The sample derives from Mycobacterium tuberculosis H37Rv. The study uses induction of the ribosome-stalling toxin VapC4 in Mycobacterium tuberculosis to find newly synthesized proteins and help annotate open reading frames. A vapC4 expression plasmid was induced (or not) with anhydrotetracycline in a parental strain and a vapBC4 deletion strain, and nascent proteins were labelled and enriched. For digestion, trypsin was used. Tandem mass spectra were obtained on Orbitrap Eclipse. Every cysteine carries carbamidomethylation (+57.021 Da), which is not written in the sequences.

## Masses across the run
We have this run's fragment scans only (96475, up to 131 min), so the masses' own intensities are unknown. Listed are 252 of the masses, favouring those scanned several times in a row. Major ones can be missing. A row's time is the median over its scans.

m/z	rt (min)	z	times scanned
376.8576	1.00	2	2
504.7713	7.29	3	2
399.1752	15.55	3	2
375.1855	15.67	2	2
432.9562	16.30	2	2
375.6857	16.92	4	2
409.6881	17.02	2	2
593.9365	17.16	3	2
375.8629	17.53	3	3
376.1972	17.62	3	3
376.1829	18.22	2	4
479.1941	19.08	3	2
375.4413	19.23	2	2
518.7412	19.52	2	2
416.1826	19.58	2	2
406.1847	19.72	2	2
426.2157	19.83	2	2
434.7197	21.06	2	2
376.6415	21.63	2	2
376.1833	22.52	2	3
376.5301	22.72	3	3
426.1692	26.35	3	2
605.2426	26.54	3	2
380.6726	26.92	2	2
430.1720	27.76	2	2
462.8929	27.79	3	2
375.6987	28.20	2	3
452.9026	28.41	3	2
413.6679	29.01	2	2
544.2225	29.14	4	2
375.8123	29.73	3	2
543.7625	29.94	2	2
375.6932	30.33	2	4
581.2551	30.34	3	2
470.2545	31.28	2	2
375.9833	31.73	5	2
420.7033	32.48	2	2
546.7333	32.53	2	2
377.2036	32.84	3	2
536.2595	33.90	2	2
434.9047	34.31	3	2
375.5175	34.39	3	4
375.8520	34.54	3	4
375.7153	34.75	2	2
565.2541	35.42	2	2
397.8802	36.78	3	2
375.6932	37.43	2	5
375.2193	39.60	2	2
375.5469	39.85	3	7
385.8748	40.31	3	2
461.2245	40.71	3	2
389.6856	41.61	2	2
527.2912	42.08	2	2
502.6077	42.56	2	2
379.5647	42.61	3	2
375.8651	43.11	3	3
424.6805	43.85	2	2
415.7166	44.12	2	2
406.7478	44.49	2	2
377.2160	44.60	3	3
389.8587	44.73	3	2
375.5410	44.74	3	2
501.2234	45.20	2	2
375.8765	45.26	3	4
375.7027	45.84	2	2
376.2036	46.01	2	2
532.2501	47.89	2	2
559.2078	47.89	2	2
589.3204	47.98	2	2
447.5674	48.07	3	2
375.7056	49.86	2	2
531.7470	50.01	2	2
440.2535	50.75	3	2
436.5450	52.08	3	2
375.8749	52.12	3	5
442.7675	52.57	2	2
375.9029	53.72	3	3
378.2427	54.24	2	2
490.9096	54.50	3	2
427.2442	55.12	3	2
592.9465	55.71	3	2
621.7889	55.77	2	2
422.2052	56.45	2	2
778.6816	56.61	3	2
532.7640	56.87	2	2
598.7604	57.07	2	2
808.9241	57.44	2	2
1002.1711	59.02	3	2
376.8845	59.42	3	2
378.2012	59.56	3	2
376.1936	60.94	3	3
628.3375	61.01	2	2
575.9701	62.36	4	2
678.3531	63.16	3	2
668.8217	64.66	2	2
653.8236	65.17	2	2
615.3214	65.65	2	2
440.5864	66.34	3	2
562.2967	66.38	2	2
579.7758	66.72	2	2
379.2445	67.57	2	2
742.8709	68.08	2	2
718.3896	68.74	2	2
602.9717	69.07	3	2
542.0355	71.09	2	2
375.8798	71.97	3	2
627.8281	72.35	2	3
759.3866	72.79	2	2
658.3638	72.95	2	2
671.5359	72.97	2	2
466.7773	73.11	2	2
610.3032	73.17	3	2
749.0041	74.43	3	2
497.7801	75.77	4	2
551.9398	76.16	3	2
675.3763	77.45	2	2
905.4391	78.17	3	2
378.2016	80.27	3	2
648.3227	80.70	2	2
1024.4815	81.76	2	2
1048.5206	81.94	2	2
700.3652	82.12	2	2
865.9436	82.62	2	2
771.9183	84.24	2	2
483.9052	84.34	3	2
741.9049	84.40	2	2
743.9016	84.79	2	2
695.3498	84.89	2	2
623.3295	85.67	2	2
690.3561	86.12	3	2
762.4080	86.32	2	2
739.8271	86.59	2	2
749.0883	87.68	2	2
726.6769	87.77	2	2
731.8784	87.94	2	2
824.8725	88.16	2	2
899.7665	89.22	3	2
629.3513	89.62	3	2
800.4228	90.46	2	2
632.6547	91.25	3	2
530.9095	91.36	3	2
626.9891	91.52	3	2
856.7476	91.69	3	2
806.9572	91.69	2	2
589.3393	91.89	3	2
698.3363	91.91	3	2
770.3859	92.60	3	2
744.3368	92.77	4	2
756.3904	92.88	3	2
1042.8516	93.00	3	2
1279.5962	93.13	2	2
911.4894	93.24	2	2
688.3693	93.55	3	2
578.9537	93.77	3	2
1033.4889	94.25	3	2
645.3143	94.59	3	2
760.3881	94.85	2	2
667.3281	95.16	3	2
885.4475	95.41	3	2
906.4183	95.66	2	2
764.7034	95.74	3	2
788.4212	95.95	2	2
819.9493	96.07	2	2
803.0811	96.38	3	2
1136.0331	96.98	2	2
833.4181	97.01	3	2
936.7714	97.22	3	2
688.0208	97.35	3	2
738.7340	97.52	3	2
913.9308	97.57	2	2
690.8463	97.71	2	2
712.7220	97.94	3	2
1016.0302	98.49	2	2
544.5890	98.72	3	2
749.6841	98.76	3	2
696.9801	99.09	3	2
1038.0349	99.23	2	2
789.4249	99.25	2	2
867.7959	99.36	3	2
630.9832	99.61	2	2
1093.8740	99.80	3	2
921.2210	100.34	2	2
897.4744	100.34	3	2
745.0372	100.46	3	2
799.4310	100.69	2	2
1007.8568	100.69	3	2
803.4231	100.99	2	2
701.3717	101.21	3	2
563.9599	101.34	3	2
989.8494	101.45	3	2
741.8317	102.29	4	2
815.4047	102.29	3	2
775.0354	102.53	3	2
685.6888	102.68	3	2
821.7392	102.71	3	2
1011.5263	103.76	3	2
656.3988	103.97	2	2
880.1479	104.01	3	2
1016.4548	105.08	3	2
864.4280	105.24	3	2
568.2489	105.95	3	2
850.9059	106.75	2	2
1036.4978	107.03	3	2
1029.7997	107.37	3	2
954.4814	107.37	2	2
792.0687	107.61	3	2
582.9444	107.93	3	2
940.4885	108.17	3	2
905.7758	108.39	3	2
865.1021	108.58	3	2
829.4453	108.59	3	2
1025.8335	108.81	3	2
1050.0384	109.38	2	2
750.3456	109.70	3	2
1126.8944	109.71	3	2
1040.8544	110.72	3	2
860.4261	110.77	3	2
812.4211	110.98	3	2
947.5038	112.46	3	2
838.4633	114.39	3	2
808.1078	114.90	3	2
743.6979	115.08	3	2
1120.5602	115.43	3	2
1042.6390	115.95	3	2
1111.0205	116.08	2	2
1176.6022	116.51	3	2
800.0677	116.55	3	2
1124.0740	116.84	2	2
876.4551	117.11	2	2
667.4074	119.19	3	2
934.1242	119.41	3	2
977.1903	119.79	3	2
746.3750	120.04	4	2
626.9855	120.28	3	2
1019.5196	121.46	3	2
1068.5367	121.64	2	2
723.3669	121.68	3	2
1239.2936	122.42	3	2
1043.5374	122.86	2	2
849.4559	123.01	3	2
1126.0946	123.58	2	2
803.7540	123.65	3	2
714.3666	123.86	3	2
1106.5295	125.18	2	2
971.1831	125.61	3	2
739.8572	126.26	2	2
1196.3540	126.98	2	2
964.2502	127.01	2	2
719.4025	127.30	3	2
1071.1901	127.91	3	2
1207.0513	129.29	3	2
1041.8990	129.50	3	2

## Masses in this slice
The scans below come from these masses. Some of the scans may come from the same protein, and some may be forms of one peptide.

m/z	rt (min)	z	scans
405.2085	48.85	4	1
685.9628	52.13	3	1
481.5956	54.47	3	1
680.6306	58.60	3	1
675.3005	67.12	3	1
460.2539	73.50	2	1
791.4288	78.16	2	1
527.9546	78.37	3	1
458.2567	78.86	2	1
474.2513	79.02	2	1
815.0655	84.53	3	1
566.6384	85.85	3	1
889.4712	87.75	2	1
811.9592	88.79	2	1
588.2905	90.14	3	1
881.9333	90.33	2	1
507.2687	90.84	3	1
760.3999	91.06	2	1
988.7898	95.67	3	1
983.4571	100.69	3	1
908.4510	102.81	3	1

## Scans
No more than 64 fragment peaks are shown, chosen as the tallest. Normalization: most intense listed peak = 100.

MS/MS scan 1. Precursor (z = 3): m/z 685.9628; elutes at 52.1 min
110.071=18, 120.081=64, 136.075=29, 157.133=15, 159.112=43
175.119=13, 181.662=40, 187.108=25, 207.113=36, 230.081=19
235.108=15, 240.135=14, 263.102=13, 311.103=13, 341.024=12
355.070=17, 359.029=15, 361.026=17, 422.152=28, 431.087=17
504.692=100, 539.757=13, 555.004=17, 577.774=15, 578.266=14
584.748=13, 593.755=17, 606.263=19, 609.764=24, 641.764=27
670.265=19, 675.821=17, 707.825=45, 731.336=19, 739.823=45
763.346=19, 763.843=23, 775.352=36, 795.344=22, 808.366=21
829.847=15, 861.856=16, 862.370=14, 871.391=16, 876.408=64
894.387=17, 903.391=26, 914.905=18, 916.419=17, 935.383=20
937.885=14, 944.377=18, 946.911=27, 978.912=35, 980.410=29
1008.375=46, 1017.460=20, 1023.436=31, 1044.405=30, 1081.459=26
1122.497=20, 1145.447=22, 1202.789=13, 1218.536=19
Match: VSFDEPVHTGDTTGM(ox)GSM(ox)R
Chance of being right: 99%
Not ruled out: none
Identified fragments: 110.071 (imm H), 120.081 (imm F), 159.112 (a2), 175.119 (y1), 187.108 (b2), 606.263 (y6-64), 609.764 (y12-64(2+)), 641.764 (y12(2+)), 670.265 (y6), 707.825 (y14-64(2+)), 739.823 (y14(2+)), 795.344 (y15-18(2+)), 808.366 (y8-64), 861.856 (y16(2+)), 903.391 (y17-64(2+)), 935.383 (y17(2+)), 946.911 (y18-64(2+)), 978.912 (y18(2+)), 980.410 (y10-64), 1044.405 (y10), 1081.459 (y11-64), 1145.447 (y11)

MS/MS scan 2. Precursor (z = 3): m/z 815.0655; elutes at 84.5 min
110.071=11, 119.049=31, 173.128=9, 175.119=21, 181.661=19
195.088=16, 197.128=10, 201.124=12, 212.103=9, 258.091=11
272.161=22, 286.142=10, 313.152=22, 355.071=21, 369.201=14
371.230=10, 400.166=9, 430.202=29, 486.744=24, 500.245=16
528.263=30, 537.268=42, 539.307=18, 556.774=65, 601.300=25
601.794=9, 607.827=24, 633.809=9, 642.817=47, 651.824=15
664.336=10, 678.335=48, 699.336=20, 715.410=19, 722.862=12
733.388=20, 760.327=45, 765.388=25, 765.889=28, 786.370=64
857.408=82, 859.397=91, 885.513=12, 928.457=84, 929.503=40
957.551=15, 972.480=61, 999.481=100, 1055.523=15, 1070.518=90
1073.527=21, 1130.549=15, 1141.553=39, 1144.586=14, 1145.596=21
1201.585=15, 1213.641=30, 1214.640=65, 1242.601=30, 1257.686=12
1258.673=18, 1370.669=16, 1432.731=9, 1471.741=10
Match: HGFTSTEVLTGATAAAAASCGLGHR
Chance of being right: 99%
Not ruled out: none
Identified fragments: 110.071 (imm H), 175.119 (y1), 195.088 (b2), 272.161 (LTG internal), 369.201 (y3), 371.230 (VLTG internal), 430.202 (b8(2+)), 486.744 (b9(2+)), 500.245 (y10(2+)), 528.263 (b10-18(2+)), 537.268 (b10(2+)), 539.307 (y5), 556.774 (b11-18(2+)), 601.300 (b12(2+)), 642.817 (b13-18(2+)), 651.824 (b13(2+)), 678.335 (b14-18(2+)), 699.336 (y6), 722.862 (b15(2+)), 760.327 (b7), 786.370 (y7), 857.408 (y8), 859.397 (b8), 972.480 (b9), 999.481 (y10), 1055.523 (b10-18), 1070.518 (y11), 1073.527 (b10), 1130.549 (b11), 1141.553 (y12), 1201.585 (b12), 1242.601 (y13), 1370.669 (y15)

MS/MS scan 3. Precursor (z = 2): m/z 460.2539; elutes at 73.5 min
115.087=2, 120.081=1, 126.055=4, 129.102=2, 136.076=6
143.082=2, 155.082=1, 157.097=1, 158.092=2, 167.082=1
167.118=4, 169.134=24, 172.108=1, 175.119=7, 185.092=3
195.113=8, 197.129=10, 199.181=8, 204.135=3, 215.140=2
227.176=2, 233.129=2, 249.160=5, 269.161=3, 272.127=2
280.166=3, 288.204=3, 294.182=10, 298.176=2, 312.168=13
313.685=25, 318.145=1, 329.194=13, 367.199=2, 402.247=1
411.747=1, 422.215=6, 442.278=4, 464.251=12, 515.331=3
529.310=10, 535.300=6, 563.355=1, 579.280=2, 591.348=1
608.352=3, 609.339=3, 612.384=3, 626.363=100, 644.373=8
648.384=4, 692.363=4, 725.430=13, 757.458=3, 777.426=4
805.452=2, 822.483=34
Match: AAELLGW(kyn)R
Chance of being right: 40%
Not ruled out: none
Identified fragments: 115.087 (a2), 143.082 (b2), 158.092 (y1-17), 175.119 (y1), 272.127 (b3), 367.199 (b4-18), 422.215 (y3), 535.300 (y4), 648.384 (y5), 777.426 (y6)

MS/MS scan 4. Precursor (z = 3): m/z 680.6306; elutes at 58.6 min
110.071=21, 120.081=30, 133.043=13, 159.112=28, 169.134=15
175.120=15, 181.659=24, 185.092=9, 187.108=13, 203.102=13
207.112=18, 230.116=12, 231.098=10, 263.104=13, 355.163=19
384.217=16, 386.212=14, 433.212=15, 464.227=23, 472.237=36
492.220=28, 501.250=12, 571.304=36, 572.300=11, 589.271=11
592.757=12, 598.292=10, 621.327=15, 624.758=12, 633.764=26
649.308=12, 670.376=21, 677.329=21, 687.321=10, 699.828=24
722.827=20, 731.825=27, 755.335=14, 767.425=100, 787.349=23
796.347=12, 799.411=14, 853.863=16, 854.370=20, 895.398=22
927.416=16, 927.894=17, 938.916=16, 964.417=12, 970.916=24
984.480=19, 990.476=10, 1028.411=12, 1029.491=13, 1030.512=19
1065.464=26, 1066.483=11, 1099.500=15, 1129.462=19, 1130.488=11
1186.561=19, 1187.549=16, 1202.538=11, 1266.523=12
Against scan 1, this peptide measures about 16.00 Da lighter. Recurring here: scan 1's b2 and y1. Moved by the same mass, divided by the ion's charge: that scan's y10 to 1028.411, y11 to 1129.462, y12(2+) to 633.764, y14(2+) to 731.825, y16(2+) to 853.863.
Match: VSFDEPVHTGDTTGM(ox)GSMR
Chance of being right: 65%
Not ruled out: VSFDEPVHTGDTTGMGSM(ox)R (confidence 35%)
The peaks do not settle the modification site.
Identified fragments (first sequence): 110.071 (imm H), 120.081 (imm F), 159.112 (a2), 175.120 (y1), 187.108 (b2), 624.758 (y12-18(2+)), 633.764 (y12(2+)), 699.828 (y14-64(2+)), 722.827 (y14-18(2+)), 731.825 (y14(2+)), 787.349 (y15-18(2+)), 796.347 (y15(2+)), 853.863 (y16(2+)), 854.370 (y16(2+) iso1), 938.916 (y18-64(2+)), 964.417 (y10-64), 970.916 (y18(2+)), 1028.411 (y10), 1065.464 (y11-64), 1129.462 (y11), 1266.523 (y12)
Looks chimeric with: PEQHPPITETTTGAASNGCPVVGHMK (4+, m/z 679.83): 355.163 (b3), 472.237 (y4), 492.220 (b4), 571.304 (y5), 589.271 (b5), 670.376 (y6), 767.425 (y7), 799.411 (b7), 984.480 (y9)

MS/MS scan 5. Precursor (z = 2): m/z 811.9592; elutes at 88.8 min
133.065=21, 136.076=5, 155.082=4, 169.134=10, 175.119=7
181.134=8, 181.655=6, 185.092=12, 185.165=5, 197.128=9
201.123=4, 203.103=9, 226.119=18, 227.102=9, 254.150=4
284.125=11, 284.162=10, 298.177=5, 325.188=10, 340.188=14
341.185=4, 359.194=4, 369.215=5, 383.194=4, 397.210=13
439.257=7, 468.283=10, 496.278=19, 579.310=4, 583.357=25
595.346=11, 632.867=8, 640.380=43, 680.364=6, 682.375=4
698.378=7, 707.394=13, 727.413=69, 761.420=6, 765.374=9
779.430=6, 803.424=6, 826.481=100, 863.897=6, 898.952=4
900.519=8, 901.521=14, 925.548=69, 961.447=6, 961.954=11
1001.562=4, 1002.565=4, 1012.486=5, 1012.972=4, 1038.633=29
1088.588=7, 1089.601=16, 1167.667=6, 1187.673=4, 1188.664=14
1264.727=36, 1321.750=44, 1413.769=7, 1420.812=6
Match: TTVGPELVVSGPPLTR
Chance of being right: 99%
Not ruled out: none
Identified fragments: 155.082 (GP internal), 175.119 (y1), 185.092 (b2-18), 201.123 (TV internal), 203.103 (b2), 227.102 (PE internal), 254.150 (VGP internal), 284.125 (GPE internal), 284.162 (b3-18), 340.188 (PEL internal), 341.185 (b4-18), 359.194 (b4), 383.194 (VGPE internal), 397.210 (GPEL internal), 439.257 (PELV internal), 583.357 (y5), 632.867 (y12(2+)), 640.380 (y6), 680.364 (b7-18), 698.378 (b7), 727.413 (y7), 779.430 (b8-18), 826.481 (y8), 925.548 (y9), 1038.633 (y10), 1167.667 (y11), 1264.727 (y12), 1321.750 (y13), 1420.812 (y14)

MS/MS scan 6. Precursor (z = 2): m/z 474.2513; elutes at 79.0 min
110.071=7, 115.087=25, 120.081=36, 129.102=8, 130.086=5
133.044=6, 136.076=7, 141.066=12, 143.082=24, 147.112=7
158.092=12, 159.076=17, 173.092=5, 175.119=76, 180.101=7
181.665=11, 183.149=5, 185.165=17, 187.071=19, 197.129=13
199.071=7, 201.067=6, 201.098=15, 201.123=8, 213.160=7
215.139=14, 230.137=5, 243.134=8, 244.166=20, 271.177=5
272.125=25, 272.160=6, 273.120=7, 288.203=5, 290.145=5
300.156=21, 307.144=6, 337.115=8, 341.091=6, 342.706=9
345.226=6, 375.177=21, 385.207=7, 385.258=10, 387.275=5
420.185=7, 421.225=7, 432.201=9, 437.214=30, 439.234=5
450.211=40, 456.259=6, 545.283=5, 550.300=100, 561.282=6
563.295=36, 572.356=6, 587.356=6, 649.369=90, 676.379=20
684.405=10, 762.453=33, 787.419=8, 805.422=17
Match: AAELLGW(diox)R
Chance of being right: 90%
Not ruled out: none
Identified fragments: 115.087 (a2), 143.082 (b2), 158.092 (y1-17), 175.119 (y1), 272.125 (b3), 375.177 (y2-18), 385.207 (b4), 432.201 (y3-18), 450.211 (y3), 545.283 (y4-18), 563.295 (y4), 676.379 (y5), 787.419 (y6-18), 805.422 (y6)

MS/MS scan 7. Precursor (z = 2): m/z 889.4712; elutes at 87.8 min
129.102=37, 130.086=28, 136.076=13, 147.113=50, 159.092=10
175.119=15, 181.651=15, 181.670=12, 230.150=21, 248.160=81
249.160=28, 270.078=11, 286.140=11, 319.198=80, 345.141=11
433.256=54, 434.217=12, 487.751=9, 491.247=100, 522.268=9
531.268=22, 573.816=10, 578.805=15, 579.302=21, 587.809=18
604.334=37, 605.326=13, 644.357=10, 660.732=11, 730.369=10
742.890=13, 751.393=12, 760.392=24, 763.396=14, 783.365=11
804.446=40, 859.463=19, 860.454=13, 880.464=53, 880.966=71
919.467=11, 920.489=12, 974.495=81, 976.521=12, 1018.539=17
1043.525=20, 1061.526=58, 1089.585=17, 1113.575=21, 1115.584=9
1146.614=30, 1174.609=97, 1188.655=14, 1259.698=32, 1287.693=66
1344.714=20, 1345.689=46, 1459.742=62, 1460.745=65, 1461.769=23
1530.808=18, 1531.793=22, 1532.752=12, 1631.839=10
Match: YLRPTEVDSLIGDATK
Chance of being right: 99%
Not ruled out: none
Identified fragments: 129.102 (y1-18), 130.086 (y1-17), 136.076 (imm Y), 147.113 (y1), 230.150 (y2-18), 248.160 (y2), 249.160 (a2), 286.140 (IGD internal), 319.198 (y3), 345.141 (GDAT internal), 433.256 (b3), 487.751 (b8(2+)), 491.247 (y5), 522.268 (b9-18(2+)), 531.268 (b9(2+)), 578.805 (b10-18(2+)), 579.302 (b10-17(2+)), 587.809 (b10(2+)), 604.334 (y6), 644.357 (b11(2+)), 730.369 (b13(2+)), 742.890 (y14-17(2+)), 751.393 (y14(2+)), 760.392 (b6), 804.446 (y8), 859.463 (b7), 880.464 (precursor-18(2+)), 880.966 (precursor-17(2+)), 919.467 (y9), 974.495 (b8), 1018.539 (y10), 1043.525 (b9-18), 1061.526 (b9), 1146.614 (a10), 1174.609 (b10), 1259.698 (a11), 1287.693 (b11), 1344.714 (b12), 1345.689 (y13), 1459.742 (b13), 1460.745 (b13 iso1), 1631.839 (b15)
Looks chimeric with: WMSADVINVSAAGSSVGK (2+, m/z 889.94): 605.326 (y7), 763.396 (y9), 1089.585 (y12), 1188.655 (y13)

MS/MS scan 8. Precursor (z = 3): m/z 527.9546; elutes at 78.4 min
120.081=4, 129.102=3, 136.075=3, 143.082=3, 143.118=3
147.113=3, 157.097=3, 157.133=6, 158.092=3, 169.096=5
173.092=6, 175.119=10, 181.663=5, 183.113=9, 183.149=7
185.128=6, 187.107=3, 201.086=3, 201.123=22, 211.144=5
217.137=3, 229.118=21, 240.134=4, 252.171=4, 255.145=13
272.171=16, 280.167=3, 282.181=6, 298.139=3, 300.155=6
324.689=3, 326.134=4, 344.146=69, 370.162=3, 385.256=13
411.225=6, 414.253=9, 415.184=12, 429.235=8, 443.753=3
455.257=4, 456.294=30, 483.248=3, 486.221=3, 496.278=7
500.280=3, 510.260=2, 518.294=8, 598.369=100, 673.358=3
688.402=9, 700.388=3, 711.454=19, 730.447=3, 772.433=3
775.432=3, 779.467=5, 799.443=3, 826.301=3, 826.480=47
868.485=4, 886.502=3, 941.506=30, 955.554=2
Match: AEPLAVDPTGLSAAAAK
Chance of being right: 90%
Not ruled out: none
Identified fragments: 129.102 (y1-18), 147.113 (y1), 173.092 (a2), 201.086 (b2), 201.123 (y2-17), 298.139 (b3), 411.225 (b4), 443.753 (y10(2+)), 500.280 (y6-18), 518.294 (y6), 688.402 (y8), 772.433 (y9-17), 868.485 (y10-18), 886.502 (y10)
Looks chimeric with: LDDLAAALPR (2+, m/z 527.80): 175.119 (y1), 229.118 (b2), 272.171 (y2), 344.146 (b3), 385.256 (y3), 456.294 (y4), 598.369 (y6), 711.454 (y7), 826.480 (y8), 941.506 (y9)

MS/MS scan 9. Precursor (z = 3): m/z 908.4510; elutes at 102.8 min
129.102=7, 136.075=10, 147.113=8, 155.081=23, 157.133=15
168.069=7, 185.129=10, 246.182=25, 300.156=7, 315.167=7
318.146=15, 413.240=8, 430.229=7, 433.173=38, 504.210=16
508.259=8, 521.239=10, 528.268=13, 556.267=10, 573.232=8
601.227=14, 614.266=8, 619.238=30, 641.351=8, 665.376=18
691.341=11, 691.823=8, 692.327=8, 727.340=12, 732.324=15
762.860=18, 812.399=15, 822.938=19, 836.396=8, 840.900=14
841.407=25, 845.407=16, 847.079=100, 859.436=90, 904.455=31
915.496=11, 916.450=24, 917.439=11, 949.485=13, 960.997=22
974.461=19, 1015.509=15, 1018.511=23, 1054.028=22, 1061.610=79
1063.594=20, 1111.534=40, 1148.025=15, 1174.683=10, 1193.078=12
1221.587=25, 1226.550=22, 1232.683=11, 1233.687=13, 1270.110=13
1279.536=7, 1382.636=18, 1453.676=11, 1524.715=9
Match: IAPGYDADLLAVAAGVDHDPAGLCDVK
Chance of being right: 99%
Not ruled out: none
Identified fragments: 129.102 (y1-18), 136.075 (imm Y), 147.113 (y1), 155.081 (PG internal), 157.133 (a2), 185.129 (b2), 246.182 (y2), 300.156 (ADL internal), 318.146 (PGY internal), 413.240 (ADLL internal), 433.173 (PGYD internal), 504.210 (y4-17), 521.239 (y4), 556.267 (y10(2+)), 619.238 (PGYDAD internal), 691.341 (y6), 691.823 (y13(2+)), 692.327 (y13(2+) iso1), 727.340 (y14(2+)), 762.860 (y15(2+)), 812.399 (y16(2+)), 847.079 (y25(3+)), 859.436 (y8), 904.455 (y18(2+)), 916.450 (b9), 960.997 (y19(2+)), 974.461 (y9), 1018.511 (y20(2+)), 1054.028 (y21(2+)), 1193.078 (y23(2+)), 1221.587 (y24(2+)), 1226.550 (y11), 1270.110 (y25(2+)), 1382.636 (y13), 1453.676 (y14), 1524.715 (y15)

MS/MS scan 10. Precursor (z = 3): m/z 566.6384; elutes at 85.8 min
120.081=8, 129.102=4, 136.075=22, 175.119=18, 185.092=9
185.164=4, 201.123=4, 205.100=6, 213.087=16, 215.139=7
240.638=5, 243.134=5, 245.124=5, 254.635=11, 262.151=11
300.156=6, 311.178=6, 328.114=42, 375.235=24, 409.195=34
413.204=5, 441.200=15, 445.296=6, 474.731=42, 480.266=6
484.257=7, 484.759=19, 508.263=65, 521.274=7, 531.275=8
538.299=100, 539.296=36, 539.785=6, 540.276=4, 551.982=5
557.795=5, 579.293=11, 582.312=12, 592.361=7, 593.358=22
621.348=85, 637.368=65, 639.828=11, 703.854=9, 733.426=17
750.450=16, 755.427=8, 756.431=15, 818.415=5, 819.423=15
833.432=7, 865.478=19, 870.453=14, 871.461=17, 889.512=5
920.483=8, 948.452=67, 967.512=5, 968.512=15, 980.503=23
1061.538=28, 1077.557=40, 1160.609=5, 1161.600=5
Match: RHDVLPDDLVYLSR
Chance of being right: 99%
Not ruled out: none
Identified fragments: 136.075 (imm Y), 175.119 (y1), 185.092 (PD-28 internal), 201.123 (LS internal), 205.100 (b3(2+)), 213.087 (PD internal), 245.124 (y2-17), 254.635 (b4(2+)), 262.151 (y2), 311.178 (b5(2+)), 328.114 (PDD internal), 375.235 (y3), 409.195 (b3), 441.200 (LPDD internal), 474.731 (b8(2+)), 480.266 (a4), 508.263 (b4), 521.274 (y4-17), 531.275 (b9(2+)), 538.299 (y4), 621.348 (b5), 637.368 (y5), 733.426 (y6-17), 750.450 (y6), 833.432 (b7), 865.478 (y7), 948.452 (b8), 980.503 (y8), 1061.538 (b9), 1077.557 (y9), 1160.609 (b10)

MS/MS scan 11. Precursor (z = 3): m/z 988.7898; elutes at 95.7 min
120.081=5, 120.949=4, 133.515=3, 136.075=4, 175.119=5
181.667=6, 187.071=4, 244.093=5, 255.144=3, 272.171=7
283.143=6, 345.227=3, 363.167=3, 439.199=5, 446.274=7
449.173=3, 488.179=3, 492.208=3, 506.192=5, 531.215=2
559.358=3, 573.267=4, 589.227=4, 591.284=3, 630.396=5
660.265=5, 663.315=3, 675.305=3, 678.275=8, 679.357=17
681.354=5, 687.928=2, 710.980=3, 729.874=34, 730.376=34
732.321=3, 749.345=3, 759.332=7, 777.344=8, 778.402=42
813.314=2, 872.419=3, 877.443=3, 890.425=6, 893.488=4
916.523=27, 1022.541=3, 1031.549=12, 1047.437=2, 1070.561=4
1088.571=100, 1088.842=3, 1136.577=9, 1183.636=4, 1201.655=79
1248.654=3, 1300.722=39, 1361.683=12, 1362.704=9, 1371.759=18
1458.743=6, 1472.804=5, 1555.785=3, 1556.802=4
Match: FYQASSSEM(ox)FGASPPPQNELTPFYPR
Chance of being right: 90%
Not ruled out: none
Identified fragments: 120.081 (imm F), 136.075 (imm Y), 175.119 (y1), 255.144 (y2-17), 272.171 (y2), 283.143 (a2), 363.167 (YQA internal), 439.199 (b3), 663.315 (PPPQNE internal), 679.357 (y5), 681.354 (y11(2+)), 729.874 (y12(2+)), 730.376 (y12(2+) iso1), 778.402 (y13(2+)), 877.443 (y16-17(2+)), 893.488 (y7), 1022.541 (y8), 1136.577 (y9), 1361.683 (y11), 1458.743 (y12), 1555.785 (y13), 1556.802 (y13 iso1)
Looks chimeric with: GEGFDTAVIGDGTQALTAVR (2+, m/z 989.50): 187.071 (b2), 244.093 (b3), 345.227 (y3), 446.274 (y4), 506.192 (b5), 559.358 (y5), 630.396 (y6), 678.275 (b7), 777.344 (b8), 890.425 (b9), 916.523 (y9), 1031.549 (y10), 1088.571 (y11), 1201.655 (y12), 1300.722 (y13), 1371.759 (y14), 1472.804 (y15)

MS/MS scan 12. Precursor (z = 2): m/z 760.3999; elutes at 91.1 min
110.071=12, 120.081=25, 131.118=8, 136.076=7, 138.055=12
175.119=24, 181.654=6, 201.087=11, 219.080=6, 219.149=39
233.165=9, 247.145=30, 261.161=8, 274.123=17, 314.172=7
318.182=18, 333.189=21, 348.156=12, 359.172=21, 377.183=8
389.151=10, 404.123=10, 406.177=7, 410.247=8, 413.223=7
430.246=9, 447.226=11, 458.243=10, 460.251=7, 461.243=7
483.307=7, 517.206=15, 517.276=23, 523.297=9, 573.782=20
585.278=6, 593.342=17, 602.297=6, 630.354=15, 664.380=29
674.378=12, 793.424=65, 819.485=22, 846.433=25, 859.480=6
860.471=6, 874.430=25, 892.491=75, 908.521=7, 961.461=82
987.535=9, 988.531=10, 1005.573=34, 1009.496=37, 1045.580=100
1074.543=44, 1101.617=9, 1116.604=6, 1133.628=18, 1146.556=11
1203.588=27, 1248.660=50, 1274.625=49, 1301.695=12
Match: LFLHYGDLIDGTR
Chance of being right: 99%
Not ruled out: none
Identified fragments: 110.071 (imm H), 120.081 (imm F), 136.076 (imm Y), 175.119 (y1), 233.165 (a2), 261.161 (b2), 333.189 (y3), 573.782 (y10(2+)), 846.433 (y8), 1009.496 (y9), 1146.556 (y10)
Looks chimeric with: LCDQLVEAGTFIR (2+, m/z 761.39): 274.123 (b2), 389.151 (b3), 517.206 (b4), 593.342 (y5), 664.380 (y6), 793.424 (y7), 892.491 (y8), 1005.573 (y9), 1133.628 (y10), 1248.660 (y11)

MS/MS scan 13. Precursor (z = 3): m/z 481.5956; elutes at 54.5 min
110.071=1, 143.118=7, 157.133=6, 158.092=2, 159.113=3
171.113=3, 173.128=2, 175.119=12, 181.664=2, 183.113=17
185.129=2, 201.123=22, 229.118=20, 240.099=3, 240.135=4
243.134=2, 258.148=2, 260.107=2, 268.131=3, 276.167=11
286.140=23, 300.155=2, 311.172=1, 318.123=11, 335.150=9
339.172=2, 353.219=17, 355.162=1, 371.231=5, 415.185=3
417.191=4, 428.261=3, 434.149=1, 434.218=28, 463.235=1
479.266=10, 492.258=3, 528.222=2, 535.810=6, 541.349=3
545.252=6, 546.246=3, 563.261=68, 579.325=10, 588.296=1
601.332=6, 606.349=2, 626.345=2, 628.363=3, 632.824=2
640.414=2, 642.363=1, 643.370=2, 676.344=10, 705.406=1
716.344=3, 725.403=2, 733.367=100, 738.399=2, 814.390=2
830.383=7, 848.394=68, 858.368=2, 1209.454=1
Match: GDLSISQVSARPGR
Chance of being right: 90%
Not ruled out: none
Identified fragments: 158.092 (y1-17), 175.119 (y1), 258.148 (a3), 268.131 (b3-18), 286.140 (b3), 355.162 (b4-18), 479.266 (y9(2+)), 535.810 (y10(2+)), 579.325 (y11(2+)), 626.345 (y6-17), 643.370 (y6), 725.403 (y7-17)
Looks chimeric with: LDGLEVCR (2+, m/z 481.24): 229.118 (b2), 335.150 (y2), 434.218 (y3), 563.261 (y4), 676.344 (y5), 733.367 (y6), 848.394 (y7)

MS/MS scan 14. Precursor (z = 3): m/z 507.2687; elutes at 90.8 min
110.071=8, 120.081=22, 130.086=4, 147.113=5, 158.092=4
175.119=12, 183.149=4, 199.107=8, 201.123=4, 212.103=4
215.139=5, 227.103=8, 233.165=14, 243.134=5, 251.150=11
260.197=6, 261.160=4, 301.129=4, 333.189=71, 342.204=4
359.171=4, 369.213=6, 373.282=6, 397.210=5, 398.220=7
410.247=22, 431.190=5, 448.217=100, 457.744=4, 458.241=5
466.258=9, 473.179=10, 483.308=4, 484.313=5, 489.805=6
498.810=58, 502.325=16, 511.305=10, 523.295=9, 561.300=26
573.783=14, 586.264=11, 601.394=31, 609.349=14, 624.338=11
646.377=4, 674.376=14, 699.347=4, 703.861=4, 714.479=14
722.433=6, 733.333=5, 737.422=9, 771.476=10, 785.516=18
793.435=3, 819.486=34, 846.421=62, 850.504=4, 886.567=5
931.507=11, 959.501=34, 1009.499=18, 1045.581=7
Same neutral mass as scan 12, at another charge and at about the same time. Shared peaks include that scan's b2, y1, y3, y9 and y10(2+).
Match: LFLHYGDLIDGTR
Chance of being right: 99%
Not ruled out: none
Identified fragments: 110.071 (imm H), 120.081 (imm F), 158.092 (y1-17), 175.119 (y1), 233.165 (a2), 251.150 (LH internal), 261.160 (b2), 301.129 (HY internal), 333.189 (y3), 342.204 (DLI internal), 398.220 (FLH internal), 431.190 (y4-17), 448.217 (y4), 473.179 (HYGD internal), 483.308 (a4), 511.305 (b4), 561.300 (y5), 573.783 (y10(2+)), 703.861 (y12(2+)), 846.421 (b7), 931.507 (a8), 959.501 (b8), 1009.499 (y9)
Looks chimeric with: QTALVELLK (2+, m/z 507.81): 147.113 (y1), 260.197 (y2), 373.282 (y3), 502.325 (y4), 601.394 (y5), 714.479 (y6), 785.516 (y7), 886.567 (y8)

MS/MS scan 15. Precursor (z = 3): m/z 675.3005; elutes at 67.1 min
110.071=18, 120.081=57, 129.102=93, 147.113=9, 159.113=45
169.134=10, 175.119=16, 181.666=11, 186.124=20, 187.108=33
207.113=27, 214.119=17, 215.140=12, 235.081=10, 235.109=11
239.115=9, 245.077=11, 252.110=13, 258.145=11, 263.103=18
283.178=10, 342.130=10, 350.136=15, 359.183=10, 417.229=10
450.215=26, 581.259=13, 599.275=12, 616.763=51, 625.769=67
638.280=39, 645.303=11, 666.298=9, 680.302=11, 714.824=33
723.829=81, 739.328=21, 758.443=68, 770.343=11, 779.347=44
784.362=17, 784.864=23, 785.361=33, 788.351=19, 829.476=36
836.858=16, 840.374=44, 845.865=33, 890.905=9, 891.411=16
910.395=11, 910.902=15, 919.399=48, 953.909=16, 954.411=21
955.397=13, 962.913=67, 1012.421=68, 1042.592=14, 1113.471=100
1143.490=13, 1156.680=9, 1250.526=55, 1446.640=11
Compared with scan 1, the neutral mass is about 31.99 Da lighter. Recurring here: that scan's b2 and y1. Shifted by that mass, divided by the ion's charge: that scan's y6 to 638.280, y10 to 1012.421, y11 to 1113.471, y12(2+) to 625.769, y14(2+) to 723.829.
Match: VSFDEPVHTGDTTGMGSMR
Chance of being right: 99%
Not ruled out: none
Identified fragments: 110.071 (imm H), 120.081 (imm F), 159.113 (a2), 175.119 (y1), 187.108 (b2), 207.113 (SF-28 internal), 235.109 (SF internal), 239.115 (HT internal), 245.077 (DE internal), 263.103 (FD internal), 342.130 (DEP internal), 350.136 (SFD internal), 450.215 (y4), 581.259 (y5), 616.763 (y12-18(2+)), 625.769 (y12(2+)), 638.280 (y6), 666.298 (y13-18(2+)), 714.824 (y14-18(2+)), 723.829 (y14(2+)), 739.328 (y7), 779.347 (y15-18(2+)), 788.351 (y15(2+)), 836.858 (y16-18(2+)), 840.374 (y8), 845.865 (y16(2+)), 910.395 (y17-18(2+)), 910.902 (y17-18(2+) iso1), 919.399 (y17(2+)), 953.909 (y18-18(2+)), 954.411 (y18-17(2+)), 955.397 (y9), 962.913 (y18(2+)), 1012.421 (y10), 1113.471 (y11), 1250.526 (y12), 1446.640 (y14)

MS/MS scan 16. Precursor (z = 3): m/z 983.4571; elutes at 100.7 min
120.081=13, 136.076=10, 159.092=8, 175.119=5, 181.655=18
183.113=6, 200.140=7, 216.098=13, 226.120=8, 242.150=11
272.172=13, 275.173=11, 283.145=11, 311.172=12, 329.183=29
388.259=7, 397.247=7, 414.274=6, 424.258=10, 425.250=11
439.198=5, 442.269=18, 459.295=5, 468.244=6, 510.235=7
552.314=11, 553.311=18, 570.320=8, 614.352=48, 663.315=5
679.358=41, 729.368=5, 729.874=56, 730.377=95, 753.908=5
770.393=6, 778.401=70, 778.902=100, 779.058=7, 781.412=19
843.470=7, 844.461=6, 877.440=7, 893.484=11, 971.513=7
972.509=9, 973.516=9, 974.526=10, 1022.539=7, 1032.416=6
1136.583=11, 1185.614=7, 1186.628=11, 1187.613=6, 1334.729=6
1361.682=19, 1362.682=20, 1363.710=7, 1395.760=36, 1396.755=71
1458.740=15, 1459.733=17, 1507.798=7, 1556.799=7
Compared with scan 11, this peptide measures about 16.00 Da lighter. Shared peaks include scan 11's y5, y7, y8, y9, y11, y12, y12(2+) and y13(2+).
Match: FYQASSSEMFGASPPPQNELTPFYPR
Chance of being right: 90%
Not ruled out: none
Identified fragments: 120.081 (imm F), 136.076 (imm Y), 175.119 (y1), 216.098 (GAS internal), 272.172 (y2), 283.145 (a2), 439.198 (b3), 510.235 (b4), 663.315 (PPPQNE internal), 679.358 (y5), 729.874 (y12(2+)), 730.377 (y12(2+) iso1), 778.401 (y13(2+)), 778.902 (y13(2+) iso1), 877.440 (y16-17(2+)), 893.484 (y7), 1022.539 (y8), 1136.583 (y9), 1361.682 (y11), 1362.682 (y11 iso1), 1458.740 (y12), 1459.733 (y12 iso1)

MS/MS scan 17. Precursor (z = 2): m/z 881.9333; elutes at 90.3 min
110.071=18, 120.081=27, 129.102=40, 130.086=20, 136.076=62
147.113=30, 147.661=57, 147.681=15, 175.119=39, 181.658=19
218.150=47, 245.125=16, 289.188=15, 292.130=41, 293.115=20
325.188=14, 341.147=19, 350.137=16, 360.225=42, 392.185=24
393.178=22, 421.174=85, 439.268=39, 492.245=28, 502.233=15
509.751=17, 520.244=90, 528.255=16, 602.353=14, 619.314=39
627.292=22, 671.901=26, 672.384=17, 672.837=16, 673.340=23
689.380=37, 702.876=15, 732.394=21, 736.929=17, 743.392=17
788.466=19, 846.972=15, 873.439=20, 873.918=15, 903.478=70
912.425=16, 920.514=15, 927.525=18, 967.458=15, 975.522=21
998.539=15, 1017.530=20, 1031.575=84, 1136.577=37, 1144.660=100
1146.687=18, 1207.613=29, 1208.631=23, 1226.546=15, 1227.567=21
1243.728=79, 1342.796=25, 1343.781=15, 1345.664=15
Match: AAFEHAGLDWQQYVK
Chance of being right: 90%
Not ruled out: none
Identified fragments: 110.071 (imm H), 120.081 (imm F), 129.102 (y1-18), 130.086 (y1-17), 136.076 (imm Y), 147.113 (y1), 627.292 (b6), 672.837 (y11(2+)), 673.340 (y11(2+) iso1), 912.425 (b9), 1136.577 (y9), 1207.613 (y10), 1226.546 (b11)
Looks chimeric with: AGYEVVLKDVSLEAAAK (2+, m/z 881.98): 218.150 (y2), 289.188 (y3), 292.130 (b3), 360.225 (y4), 421.174 (b4), 520.244 (b5), 602.353 (y6), 619.314 (b6), 689.380 (y7), 732.394 (b7), 903.478 (y9), 975.522 (b9), 1031.575 (y10), 1144.660 (y11), 1243.728 (y12), 1342.796 (y13)

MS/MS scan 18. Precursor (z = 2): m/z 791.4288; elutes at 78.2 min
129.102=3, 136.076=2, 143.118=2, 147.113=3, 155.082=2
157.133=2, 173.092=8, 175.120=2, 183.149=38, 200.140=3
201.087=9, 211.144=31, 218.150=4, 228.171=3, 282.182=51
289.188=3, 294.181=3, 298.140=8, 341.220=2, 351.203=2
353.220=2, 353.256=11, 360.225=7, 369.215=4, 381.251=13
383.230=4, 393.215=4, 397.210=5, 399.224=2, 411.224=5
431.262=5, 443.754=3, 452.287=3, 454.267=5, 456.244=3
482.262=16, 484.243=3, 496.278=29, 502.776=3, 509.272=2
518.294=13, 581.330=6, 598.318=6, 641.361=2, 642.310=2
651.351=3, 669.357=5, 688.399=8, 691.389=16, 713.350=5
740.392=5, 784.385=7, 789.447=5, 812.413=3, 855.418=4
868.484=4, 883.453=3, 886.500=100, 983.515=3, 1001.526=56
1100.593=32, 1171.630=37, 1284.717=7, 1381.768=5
The same neutral mass as scan 8, in a different charge state and at about the same time. Shared peaks include scan 8's b2, b3, b4, y1, y6, y8, y10 and y10(2+).
Match: AEPLAVDPTGLSAAAAK
Chance of being right: 99%
Not ruled out: none
Identified fragments: 129.102 (y1-18), 147.113 (y1), 173.092 (a2), 183.149 (PL-28 internal), 200.140 (y2-18), 201.087 (b2), 211.144 (PL internal), 218.150 (y2), 282.182 (PLA internal), 289.188 (y3), 298.140 (b3), 360.225 (y4), 369.215 (PTGL internal), 381.251 (PLAV internal), 383.230 (a4), 393.215 (b4-18), 399.224 (LAVD internal), 411.224 (b4), 431.262 (y5), 443.754 (y10(2+)), 454.267 (a5), 456.244 (PTGLS internal), 482.262 (b5), 496.278 (PLAVD internal), 518.294 (y6), 581.330 (b6), 688.399 (y8), 691.389 (y15(2+)), 789.447 (y9), 868.484 (y10-18), 886.500 (y10), 983.515 (y11-18), 1001.526 (y11), 1100.593 (y12), 1171.630 (y13), 1284.717 (y14), 1381.768 (y15)

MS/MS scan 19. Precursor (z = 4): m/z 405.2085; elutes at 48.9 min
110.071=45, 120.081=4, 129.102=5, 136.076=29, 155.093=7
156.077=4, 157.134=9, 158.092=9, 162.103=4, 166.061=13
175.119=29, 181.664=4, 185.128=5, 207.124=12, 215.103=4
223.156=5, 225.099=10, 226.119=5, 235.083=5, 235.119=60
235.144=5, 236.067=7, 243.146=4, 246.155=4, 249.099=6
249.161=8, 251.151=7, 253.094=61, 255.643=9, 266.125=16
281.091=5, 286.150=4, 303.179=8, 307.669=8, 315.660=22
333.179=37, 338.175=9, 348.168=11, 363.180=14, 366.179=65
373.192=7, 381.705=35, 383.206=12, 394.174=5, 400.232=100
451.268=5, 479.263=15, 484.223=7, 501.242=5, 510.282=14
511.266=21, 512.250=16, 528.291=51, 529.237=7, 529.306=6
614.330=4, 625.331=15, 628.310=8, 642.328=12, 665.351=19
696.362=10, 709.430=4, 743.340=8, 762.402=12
Match: IDHLYVDPHQPGAR
Chance of being right: 99%
Not ruled out: none
Identified fragments: 110.071 (imm H), 136.076 (imm Y), 158.092 (y1-17), 175.119 (y1), 207.124 (PH-28 internal), 215.103 (VD internal), 223.156 (HL-28 internal), 225.099 (DH-28 internal), 226.119 (QP internal), 235.119 (PH internal), 246.155 (y2), 251.151 (HL internal), 253.094 (DH internal), 266.125 (HQ internal), 286.150 (y3-17), 303.179 (y3), 333.179 (y6(2+)), 348.168 (b3-18), 363.180 (PHQ internal), 366.179 (b3), 373.192 (y7-17(2+)), 381.705 (y7(2+)), 383.206 (y4-17), 400.232 (y4), 451.268 (a4), 479.263 (b4), 511.266 (y5-17), 528.291 (y5), 614.330 (a5), 642.328 (b5), 665.351 (y6), 762.402 (y7)

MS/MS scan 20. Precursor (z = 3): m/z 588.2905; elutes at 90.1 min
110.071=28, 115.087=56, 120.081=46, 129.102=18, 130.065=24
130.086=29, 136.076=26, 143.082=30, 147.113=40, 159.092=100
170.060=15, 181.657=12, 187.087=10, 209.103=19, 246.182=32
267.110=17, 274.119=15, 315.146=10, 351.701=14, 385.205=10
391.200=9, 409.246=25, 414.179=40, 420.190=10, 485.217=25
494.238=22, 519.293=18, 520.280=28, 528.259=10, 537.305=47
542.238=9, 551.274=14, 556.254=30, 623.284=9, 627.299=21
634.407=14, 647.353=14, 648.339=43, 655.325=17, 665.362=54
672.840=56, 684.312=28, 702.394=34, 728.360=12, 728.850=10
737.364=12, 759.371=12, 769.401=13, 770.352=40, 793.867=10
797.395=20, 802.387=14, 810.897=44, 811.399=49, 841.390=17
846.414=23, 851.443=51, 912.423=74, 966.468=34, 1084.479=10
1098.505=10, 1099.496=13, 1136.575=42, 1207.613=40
The same neutral mass as scan 17, at another charge and at about the same time. The peaks in common include that scan's b9, y1, y9, y10 and y11(2+).
Match: AAFEHAGLDWQQYVK
Chance of being right: 99%
Not ruled out: none
Identified fragments: 110.071 (imm H), 115.087 (a2), 120.081 (imm F), 129.102 (y1-18), 130.086 (y1-17), 136.076 (imm Y), 143.082 (b2), 147.113 (y1), 159.092 (imm W), 209.103 (HA internal), 246.182 (y2), 267.110 (EH internal), 315.146 (WQ internal), 391.200 (QYV internal), 409.246 (y3), 414.179 (FEH internal), 420.190 (QQY internal), 485.217 (AFEH internal), 519.293 (y4-18), 520.280 (y4-17), 528.259 (a5), 537.305 (y4), 556.254 (b5), 648.339 (y5-17), 665.362 (y5), 672.840 (y11(2+)), 684.312 (b7), 728.360 (y12-18(2+)), 728.850 (y12-17(2+)), 737.364 (y12(2+)), 769.401 (a8), 797.395 (b8), 802.387 (y13-17(2+)), 810.897 (y13(2+)), 811.399 (y13(2+) iso1), 846.414 (y14(2+)), 851.443 (y6), 912.423 (b9), 966.468 (y7), 1098.505 (b10), 1136.575 (y9), 1207.613 (y10)

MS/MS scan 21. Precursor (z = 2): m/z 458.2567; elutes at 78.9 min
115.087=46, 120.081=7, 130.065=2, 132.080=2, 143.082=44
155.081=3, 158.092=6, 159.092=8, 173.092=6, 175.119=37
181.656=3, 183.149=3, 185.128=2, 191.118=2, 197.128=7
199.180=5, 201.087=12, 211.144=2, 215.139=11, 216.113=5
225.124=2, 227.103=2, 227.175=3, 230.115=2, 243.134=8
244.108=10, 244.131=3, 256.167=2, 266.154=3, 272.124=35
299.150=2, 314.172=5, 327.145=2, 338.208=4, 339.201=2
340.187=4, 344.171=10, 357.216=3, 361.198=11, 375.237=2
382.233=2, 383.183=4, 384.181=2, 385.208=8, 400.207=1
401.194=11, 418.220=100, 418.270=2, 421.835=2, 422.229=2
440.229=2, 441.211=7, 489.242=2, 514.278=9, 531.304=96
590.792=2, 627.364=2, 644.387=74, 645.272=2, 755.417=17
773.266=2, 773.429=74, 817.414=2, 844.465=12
Against scan 6, the neutral mass is about 31.99 Da lighter. The peaks in common include that scan's b2, b3, b4 and y1. Moved by the same mass: that scan's y3 to 418.220, y4 to 531.304, y5 to 644.387, y6 to 773.429.
Match: AAELLGWR
Chance of being right: 99%
Not ruled out: none
Identified fragments: 115.087 (a2), 143.082 (b2), 158.092 (y1-17), 159.092 (imm W), 173.092 (AE-28 internal), 175.119 (y1), 199.180 (LL-28 internal), 201.087 (AE internal), 215.139 (EL-28 internal), 216.113 (GW-28 internal), 225.124 (EL-18 internal), 227.175 (LL internal), 243.134 (EL internal), 244.108 (GW internal), 244.131 (a3), 266.154 (y4(2+)), 272.124 (b3), 314.172 (AEL internal), 344.171 (y2-17), 357.216 (a4), 361.198 (y2), 385.208 (b4), 400.207 (y3-18), 401.194 (y3-17), 418.220 (y3), 514.278 (y4-17), 531.304 (y4), 627.364 (y5-17), 644.387 (y5), 755.417 (y6-18), 773.429 (y6), 844.465 (y7)

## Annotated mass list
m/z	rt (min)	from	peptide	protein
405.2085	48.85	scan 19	IDHLYVDPHQPGAR	gmdA
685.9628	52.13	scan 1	VSFDEPVHTGDTTGM(ox)GSM(ox)R	gmdA
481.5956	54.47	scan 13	GDLSISQVSARPGR	Conserved protein (O53619)
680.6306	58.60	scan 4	VSFDEPVHTGDTTGM(ox)GSMR (site uncertain)	gmdA
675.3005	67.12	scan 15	VSFDEPVHTGDTTGMGSMR	gmdA
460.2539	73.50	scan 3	AAELLGW(kyn)R (only a guess)	gmdA, if the peptide is right
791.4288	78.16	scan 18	AEPLAVDPTGLSAAAAK	espJ
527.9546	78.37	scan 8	AEPLAVDPTGLSAAAAK	espJ
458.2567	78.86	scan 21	AAELLGWR	gmdA
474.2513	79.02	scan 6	AAELLGW(diox)R	gmdA
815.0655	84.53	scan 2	HGFTSTEVLTGATAAAAASCGLGHR	Conserved protein (O53619)
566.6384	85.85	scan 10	RHDVLPDDLVYLSR	Conserved protein (O53619)
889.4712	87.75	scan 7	YLRPTEVDSLIGDATK	gmdA
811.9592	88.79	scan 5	TTVGPELVVSGPPLTR	Conserved protein (O53619)
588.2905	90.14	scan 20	AAFEHAGLDWQQYVK	gmdA
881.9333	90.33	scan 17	AAFEHAGLDWQQYVK	gmdA
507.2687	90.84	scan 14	LFLHYGDLIDGTR	gmdA
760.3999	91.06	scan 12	LFLHYGDLIDGTR	gmdA
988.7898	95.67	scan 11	FYQASSSEM(ox)FGASPPPQNELTPFYPR	gmdA
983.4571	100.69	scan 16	FYQASSSEMFGASPPPQNELTPFYPR	gmdA
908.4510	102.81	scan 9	IAPGYDADLLAVAAGVDHDPAGLCDVK	Conserved protein (O53619)

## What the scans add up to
- Scans 1, 4, 6, 7, 11, 12, 14, 15, 16, 17, 19, 20 and 21: 7 peptides of GDP-mannose 4,6-dehydratase (gmdA, P71790). These scans cover residues 43-69, 93-111, 125-150, 261-275 and 280-303 of its 340 residues. Scan 3 may belong here too.
- Scans 2, 5, 9, 10 and 13: 5 peptides of Conserved protein (Rv0074, O53619). These scans cover residues 2-15, 136-151, 321-359 and 363-389 of its 411 residues.